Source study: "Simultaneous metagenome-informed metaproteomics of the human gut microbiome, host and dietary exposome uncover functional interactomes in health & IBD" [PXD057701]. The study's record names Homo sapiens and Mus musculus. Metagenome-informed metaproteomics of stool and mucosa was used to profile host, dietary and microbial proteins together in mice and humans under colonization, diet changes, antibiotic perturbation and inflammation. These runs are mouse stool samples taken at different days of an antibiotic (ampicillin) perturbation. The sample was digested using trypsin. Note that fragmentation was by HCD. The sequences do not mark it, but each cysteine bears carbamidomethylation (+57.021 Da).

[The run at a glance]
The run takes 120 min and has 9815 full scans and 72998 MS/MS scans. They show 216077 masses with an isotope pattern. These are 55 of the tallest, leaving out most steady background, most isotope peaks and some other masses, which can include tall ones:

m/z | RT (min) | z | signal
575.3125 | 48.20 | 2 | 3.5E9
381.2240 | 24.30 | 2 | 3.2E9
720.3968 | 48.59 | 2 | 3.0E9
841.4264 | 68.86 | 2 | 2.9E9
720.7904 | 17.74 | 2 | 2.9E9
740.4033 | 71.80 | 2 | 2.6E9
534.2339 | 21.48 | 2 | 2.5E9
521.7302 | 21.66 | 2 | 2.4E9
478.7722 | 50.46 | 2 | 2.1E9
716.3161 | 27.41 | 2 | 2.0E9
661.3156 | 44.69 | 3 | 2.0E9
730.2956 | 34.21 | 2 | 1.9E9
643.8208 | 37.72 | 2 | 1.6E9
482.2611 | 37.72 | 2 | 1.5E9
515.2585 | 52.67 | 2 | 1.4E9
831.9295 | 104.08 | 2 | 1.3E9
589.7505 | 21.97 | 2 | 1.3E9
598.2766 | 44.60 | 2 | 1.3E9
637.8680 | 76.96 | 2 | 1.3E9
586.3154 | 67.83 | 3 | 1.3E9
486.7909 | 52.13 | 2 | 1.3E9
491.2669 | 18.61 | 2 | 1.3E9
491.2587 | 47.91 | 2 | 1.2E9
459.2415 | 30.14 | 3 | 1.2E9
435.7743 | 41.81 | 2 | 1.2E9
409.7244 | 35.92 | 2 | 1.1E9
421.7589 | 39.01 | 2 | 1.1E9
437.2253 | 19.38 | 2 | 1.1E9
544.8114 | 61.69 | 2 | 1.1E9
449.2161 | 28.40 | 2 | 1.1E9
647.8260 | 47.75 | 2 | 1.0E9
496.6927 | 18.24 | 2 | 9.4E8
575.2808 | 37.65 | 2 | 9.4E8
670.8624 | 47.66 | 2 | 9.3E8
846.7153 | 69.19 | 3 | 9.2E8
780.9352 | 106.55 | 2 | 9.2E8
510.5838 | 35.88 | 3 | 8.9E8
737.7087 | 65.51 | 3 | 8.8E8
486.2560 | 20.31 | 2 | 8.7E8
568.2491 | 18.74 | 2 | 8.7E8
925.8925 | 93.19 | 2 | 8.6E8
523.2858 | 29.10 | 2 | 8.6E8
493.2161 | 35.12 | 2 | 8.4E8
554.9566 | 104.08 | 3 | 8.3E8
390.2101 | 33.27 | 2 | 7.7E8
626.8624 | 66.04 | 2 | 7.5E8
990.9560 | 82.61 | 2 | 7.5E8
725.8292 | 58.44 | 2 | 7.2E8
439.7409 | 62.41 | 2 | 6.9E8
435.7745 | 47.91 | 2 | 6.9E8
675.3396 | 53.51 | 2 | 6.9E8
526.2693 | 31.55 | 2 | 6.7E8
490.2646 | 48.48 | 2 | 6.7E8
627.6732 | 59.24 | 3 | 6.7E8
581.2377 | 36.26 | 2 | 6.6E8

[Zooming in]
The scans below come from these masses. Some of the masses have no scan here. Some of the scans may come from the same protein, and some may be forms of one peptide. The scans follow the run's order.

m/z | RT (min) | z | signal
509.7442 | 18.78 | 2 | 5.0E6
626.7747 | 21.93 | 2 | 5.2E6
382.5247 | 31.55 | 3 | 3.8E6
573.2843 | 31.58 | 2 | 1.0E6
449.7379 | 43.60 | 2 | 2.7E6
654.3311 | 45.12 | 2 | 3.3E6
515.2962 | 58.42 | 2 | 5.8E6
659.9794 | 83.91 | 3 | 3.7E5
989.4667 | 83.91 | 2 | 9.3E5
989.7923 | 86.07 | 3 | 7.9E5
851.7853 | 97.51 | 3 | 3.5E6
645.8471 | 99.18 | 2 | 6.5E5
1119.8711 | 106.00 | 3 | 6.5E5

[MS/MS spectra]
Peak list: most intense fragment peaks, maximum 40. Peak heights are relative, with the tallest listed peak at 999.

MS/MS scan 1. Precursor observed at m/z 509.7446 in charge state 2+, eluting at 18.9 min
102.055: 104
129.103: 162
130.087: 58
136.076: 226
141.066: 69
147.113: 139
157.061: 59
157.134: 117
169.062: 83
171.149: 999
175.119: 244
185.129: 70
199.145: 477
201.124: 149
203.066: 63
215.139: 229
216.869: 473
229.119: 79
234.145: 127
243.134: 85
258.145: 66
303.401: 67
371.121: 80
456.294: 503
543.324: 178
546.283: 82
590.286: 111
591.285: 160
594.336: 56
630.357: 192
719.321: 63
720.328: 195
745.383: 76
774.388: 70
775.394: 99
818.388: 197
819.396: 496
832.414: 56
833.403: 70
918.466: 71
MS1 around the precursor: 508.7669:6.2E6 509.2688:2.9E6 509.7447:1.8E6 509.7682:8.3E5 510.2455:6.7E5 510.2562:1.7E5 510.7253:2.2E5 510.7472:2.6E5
Putative IDs: {"EGSDSSPALR": "99%"}
Marked peaks: 456.29 [y4], 175.12 [y1], 630.36 [y6], 543.32 [y5], 102.06 [a1], 169.06 [b2-H2O], 371.12 [b4-H2O], 745.38 [y7], 832.41 [y8]

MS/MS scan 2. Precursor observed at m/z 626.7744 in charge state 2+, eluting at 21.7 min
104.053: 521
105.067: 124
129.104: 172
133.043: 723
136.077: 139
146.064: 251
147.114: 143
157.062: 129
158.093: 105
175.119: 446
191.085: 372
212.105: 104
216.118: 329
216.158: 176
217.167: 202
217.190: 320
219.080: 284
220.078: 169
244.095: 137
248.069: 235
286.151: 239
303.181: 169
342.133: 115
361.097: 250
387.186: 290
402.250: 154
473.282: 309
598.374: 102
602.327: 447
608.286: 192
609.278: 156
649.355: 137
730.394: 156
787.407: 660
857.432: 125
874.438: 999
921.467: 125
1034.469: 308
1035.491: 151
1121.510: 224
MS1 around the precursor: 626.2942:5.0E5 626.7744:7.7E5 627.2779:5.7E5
Putative IDs: {"MSCSGQEANLR": "99%"}
Marked peaks: 874.44 [y8], 133.04 [Imm-C(cam)], 787.41 [y7], 104.05 [Imm-M], 602.33 [y5], 175.12 [y1], 191.09 [a2], 473.28 [y4], 1034.47 [y9], 219.08 [b2], 361.10 [b3-H2O], 248.07 [internal SC], 1121.51 [y10], 220.08 [internal SC-CO], 730.39 [y6], 402.25 [y3], 158.09 [y1-NH3]

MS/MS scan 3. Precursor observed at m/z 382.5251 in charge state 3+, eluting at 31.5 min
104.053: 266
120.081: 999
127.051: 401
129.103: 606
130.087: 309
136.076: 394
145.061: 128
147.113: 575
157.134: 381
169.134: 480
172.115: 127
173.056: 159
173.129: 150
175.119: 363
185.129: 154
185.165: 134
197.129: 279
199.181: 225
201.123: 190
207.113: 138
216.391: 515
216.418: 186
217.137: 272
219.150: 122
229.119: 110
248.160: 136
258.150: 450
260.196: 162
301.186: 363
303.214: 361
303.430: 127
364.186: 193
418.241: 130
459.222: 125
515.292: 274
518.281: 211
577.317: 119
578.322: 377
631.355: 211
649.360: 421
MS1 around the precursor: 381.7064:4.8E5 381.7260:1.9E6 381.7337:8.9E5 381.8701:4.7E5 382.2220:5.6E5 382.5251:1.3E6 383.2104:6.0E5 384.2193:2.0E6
Putative IDs: {"GDPVFDPDKR": "99%"}
Marked peaks: 120.08 [Imm-F], 258.15 [y4++], 175.12 [y1], 303.21 [y2], 515.29 [y4], 173.06 [b2], 418.24 [y3], 145.06 [a2], 459.22 [internal DPVF]

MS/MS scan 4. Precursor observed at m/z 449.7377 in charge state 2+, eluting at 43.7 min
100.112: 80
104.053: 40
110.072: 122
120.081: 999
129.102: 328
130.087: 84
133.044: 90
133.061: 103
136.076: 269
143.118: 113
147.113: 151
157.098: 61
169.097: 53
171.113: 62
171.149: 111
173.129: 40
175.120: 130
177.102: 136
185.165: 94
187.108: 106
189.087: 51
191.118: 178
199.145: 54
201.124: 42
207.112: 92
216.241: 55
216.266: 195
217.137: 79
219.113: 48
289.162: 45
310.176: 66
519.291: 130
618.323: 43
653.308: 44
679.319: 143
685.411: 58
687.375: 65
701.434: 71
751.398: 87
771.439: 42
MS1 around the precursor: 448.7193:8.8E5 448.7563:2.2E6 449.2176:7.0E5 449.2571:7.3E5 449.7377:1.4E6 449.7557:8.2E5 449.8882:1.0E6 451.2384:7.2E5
Putative IDs: {"FSQFLEK": "40%"}
Marked peaks: 120.08 [Imm-F], 129.10 [y1-H2O], 147.11 [y1], 519.29 [y4-NH3], 207.11 [a2], 751.40 [y6], 130.09 [y1-NH3]

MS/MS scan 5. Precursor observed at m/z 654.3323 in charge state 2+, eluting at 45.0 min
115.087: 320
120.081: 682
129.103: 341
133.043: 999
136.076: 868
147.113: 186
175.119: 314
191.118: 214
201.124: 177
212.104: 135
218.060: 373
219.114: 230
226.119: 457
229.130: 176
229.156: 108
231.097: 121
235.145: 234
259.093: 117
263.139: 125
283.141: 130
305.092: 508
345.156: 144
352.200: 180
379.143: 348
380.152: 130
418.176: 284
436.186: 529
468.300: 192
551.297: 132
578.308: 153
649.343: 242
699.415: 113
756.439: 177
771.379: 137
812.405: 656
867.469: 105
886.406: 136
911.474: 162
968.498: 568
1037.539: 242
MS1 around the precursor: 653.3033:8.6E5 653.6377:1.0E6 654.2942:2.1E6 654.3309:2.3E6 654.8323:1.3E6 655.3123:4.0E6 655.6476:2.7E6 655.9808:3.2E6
Putative IDs: {"GGPQGVYAFGAQR": "99%"}
Marked peaks: 136.08 [Imm-Y], 120.08 [Imm-F], 812.41 [y7], 968.50 [y9], 175.12 [y1], 649.34 [y6], 911.47 [y8], 578.31 [y5], 212.10 [b3], 283.14 [internal GPQ]

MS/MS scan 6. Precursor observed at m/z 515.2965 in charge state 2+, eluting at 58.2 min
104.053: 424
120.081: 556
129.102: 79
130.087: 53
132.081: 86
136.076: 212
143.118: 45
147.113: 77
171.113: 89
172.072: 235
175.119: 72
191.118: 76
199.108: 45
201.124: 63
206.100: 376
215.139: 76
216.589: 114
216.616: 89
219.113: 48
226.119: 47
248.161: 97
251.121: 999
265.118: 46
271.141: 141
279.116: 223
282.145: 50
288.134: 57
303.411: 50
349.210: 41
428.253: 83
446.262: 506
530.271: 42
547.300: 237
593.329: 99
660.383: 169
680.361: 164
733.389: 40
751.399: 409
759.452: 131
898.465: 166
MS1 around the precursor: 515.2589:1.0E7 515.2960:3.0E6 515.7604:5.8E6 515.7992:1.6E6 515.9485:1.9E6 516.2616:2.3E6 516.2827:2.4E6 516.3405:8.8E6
Putative IDs: {"GNVVLPFQR": "99%"}
Marked peaks: 120.08 [Imm-F], 547.30 [y4], 172.07 [b2], 660.38 [y5], 271.14 [b3], 759.45 [y6], 175.12 [y1], 530.27 [y4-NH3]
Probably co-isolated: MFASFPTTK, charge 2, m/z 515.26; its peaks: 147.11 [y1], 248.16 [y2], 279.12 [b2], 349.21 [y3], 446.26 [y4], 593.33 [y5], 680.36 [y6], 751.40 [y7], 898.47 [y8]

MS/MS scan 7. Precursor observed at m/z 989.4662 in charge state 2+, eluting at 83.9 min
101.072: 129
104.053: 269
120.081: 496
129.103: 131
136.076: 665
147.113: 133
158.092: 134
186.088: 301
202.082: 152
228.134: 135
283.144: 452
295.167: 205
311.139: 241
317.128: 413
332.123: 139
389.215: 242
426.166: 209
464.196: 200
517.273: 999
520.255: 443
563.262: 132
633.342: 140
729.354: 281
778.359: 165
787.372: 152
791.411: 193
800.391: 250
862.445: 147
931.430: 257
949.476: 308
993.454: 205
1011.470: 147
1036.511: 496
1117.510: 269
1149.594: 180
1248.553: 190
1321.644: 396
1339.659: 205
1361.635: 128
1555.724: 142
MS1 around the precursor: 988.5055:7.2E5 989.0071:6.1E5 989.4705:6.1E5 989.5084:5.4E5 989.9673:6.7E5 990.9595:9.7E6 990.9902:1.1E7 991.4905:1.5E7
Putative IDs: {"NSQSSLLMWMAPDPSTGR": "90%"}
Marked peaks: 517.27 [y5], 729.35 [y7], 104.05 [Imm-M], 1117.51 [y10], 931.43 [y9], 800.39 [y8], 1248.55 [y11], 202.08 [b2], 158.09 [y1-NH3], 101.07 [Imm-Q], 1361.64 [y12]

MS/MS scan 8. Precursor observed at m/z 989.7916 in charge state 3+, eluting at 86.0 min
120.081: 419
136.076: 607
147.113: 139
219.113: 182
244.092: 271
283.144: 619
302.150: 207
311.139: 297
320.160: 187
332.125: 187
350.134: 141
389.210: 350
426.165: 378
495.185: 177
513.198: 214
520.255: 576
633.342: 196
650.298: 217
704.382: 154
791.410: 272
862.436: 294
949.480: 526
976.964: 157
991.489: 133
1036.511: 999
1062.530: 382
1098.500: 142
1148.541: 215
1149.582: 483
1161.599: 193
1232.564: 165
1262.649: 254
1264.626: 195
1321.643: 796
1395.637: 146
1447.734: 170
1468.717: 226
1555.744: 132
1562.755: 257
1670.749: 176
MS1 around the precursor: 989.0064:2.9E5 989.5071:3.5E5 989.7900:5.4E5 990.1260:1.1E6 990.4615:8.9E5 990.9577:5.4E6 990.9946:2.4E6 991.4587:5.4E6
Putative IDs: {"DQSNQVTGWLDGSAIYGSSHSWSDTLR": "60%"}
Marked peaks: 136.08 [Imm-Y], 244.09 [b2], 1562.76 [y14-NH3], 1148.54 [y21++], 1232.56 [y11], 1395.64 [y12]

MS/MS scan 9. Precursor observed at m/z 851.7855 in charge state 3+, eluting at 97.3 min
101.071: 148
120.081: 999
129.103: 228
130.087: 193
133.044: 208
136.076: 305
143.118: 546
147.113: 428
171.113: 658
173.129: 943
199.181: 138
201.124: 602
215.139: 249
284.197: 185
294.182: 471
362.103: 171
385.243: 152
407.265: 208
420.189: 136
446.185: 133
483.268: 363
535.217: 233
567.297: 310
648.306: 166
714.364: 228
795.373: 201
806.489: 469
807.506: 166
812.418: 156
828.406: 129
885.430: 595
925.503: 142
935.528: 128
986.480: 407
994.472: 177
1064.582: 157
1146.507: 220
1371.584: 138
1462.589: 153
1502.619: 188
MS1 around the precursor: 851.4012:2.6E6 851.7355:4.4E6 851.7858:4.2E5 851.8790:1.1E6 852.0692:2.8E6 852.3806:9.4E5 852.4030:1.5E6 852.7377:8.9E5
Putative IDs: {"LIPANYADGVYQALEEPLLPNPR": "60%"}
Marked peaks: 806.49 [y7], 483.27 [y4], 136.08 [Imm-Y], 1064.58 [y9], 101.07 [Imm-Q], 199.18 [a2], 935.53 [y8]
Probably co-isolated: AVLTSQETLFGGSDCTGNFCLFK, charge 3, m/z 851.40; its peaks: 147.11 [y1], 171.11 [b2], 284.20 [b3], 294.18 [y2], 385.24 [b4], 407.27 [y3], 567.30 [y4], 714.36 [y5], 828.41 [y6], 885.43 [y7], 986.48 [y8], 1146.51 [y9]

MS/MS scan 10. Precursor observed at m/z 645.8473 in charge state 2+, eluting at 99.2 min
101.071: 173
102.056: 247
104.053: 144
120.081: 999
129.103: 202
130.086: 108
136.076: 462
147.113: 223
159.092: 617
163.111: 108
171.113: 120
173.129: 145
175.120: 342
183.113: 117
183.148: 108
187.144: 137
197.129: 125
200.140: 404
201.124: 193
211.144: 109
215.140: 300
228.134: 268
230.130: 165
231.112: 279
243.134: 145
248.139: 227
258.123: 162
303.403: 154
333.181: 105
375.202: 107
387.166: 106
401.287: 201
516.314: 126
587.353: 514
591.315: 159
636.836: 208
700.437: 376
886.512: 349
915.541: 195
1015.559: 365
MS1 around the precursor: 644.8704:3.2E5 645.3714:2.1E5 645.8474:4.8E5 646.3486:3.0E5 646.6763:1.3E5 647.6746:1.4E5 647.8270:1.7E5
Putative IDs: {"QFEWLADIIR": "99%"}
Marked peaks: 120.08 [Imm-F], 159.09 [Imm-W], 587.35 [y5], 700.44 [y6], 1015.56 [y8], 886.51 [y7], 175.12 [y1], 102.06 [Imm-E], 248.14 [a2], 636.84 [parent-H2O++], 401.29 [y3], 101.07 [a1], 258.12 [b2-H2O], 516.31 [y4], 387.17 [b3-H2O]

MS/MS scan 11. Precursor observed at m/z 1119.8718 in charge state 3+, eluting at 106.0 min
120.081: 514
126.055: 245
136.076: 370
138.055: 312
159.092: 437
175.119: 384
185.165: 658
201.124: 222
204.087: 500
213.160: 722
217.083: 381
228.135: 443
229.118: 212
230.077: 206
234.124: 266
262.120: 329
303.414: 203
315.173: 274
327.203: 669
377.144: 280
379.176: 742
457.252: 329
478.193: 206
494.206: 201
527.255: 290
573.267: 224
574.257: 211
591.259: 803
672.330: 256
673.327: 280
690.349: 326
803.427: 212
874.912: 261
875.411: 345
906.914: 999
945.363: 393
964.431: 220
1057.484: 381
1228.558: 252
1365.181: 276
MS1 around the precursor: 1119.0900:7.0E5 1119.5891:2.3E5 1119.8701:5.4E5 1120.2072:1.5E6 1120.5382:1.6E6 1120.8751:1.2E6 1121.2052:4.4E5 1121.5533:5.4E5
Putative IDs: {"VLNFDTLVDNISVDPVTGDLWVGCHPN[Deamidated]GM[Oxidation]R": "90%"}
Marked peaks: 906.91 [y16++], 591.26 [y5], 379.18 [y3], 213.16 [b2], 327.20 [b3], 185.17 [a2], 120.08 [Imm-F], 228.14 [internal LN], 159.09 [Imm-W], 945.36 [y8], 175.12 [y1], 1057.48 [y19++], 217.08 [internal DT], 875.41 [y16-CH4SO++ isotope], 262.12 [internal NF], 457.25 [b4-NH3], 690.35 [b6], 527.26 [y5-CH4SO], 377.14 [internal NFD], 673.33 [b6-NH3], 234.12 [internal NF-CO], 874.91 [y16-CH4SO++], 672.33 [b6-H2O], 1228.56 [y22++], 201.12 [internal IS], 964.43 [y17++], 803.43 [b7], 229.12 [internal DL], 478.19 [internal NFDT], 230.08 [internal DN], 494.21 [y4]

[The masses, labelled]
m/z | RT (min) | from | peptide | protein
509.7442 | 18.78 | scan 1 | EGSDSSPALR | Duox2
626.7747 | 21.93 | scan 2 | MSCSGQEANLR | Cd5l
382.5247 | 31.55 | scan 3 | GDPVFDPDKR | Duox2
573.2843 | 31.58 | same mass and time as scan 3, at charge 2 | GDPVFDPDKR | Duox2
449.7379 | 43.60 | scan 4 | FSQFLEK (only a guess) | Pygl, if the peptide is right
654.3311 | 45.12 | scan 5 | GGPQGVYAFGAQR | Duox2
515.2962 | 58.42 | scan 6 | GNVVLPFQR | Duox2
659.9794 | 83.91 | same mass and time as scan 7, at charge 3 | NSQSSLLMWMAPDPSTGR | Duox2
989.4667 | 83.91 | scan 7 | NSQSSLLMWMAPDPSTGR | Duox2
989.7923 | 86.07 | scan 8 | DQSNQVTGWLDGSAIYGSSHSWSDTLR (uncertain) | Duox2, if the peptide is right
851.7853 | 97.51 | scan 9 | LIPANYADGVYQALEEPLLPNPR (uncertain) | Duox2, if the peptide is right
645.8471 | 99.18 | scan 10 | QFEWLADIIR | Duox2
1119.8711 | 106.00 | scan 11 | VLNFDTLVDNISVDPVTGDLWVGCHPN[Deamidated]GM[Oxidation]R | Pon1

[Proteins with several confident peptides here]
- Scans 1, 3, 5, 6, 7 and 10: 6 peptides of NAD(P)H oxidase (H2O2-forming) (Duox2, A0A494BAW1, Mus musculus). These scans cover residues 136-154, 214-244, 359-368 and 1422-1431 of its 1545 residues. Scans 8 and 9 may belong here too.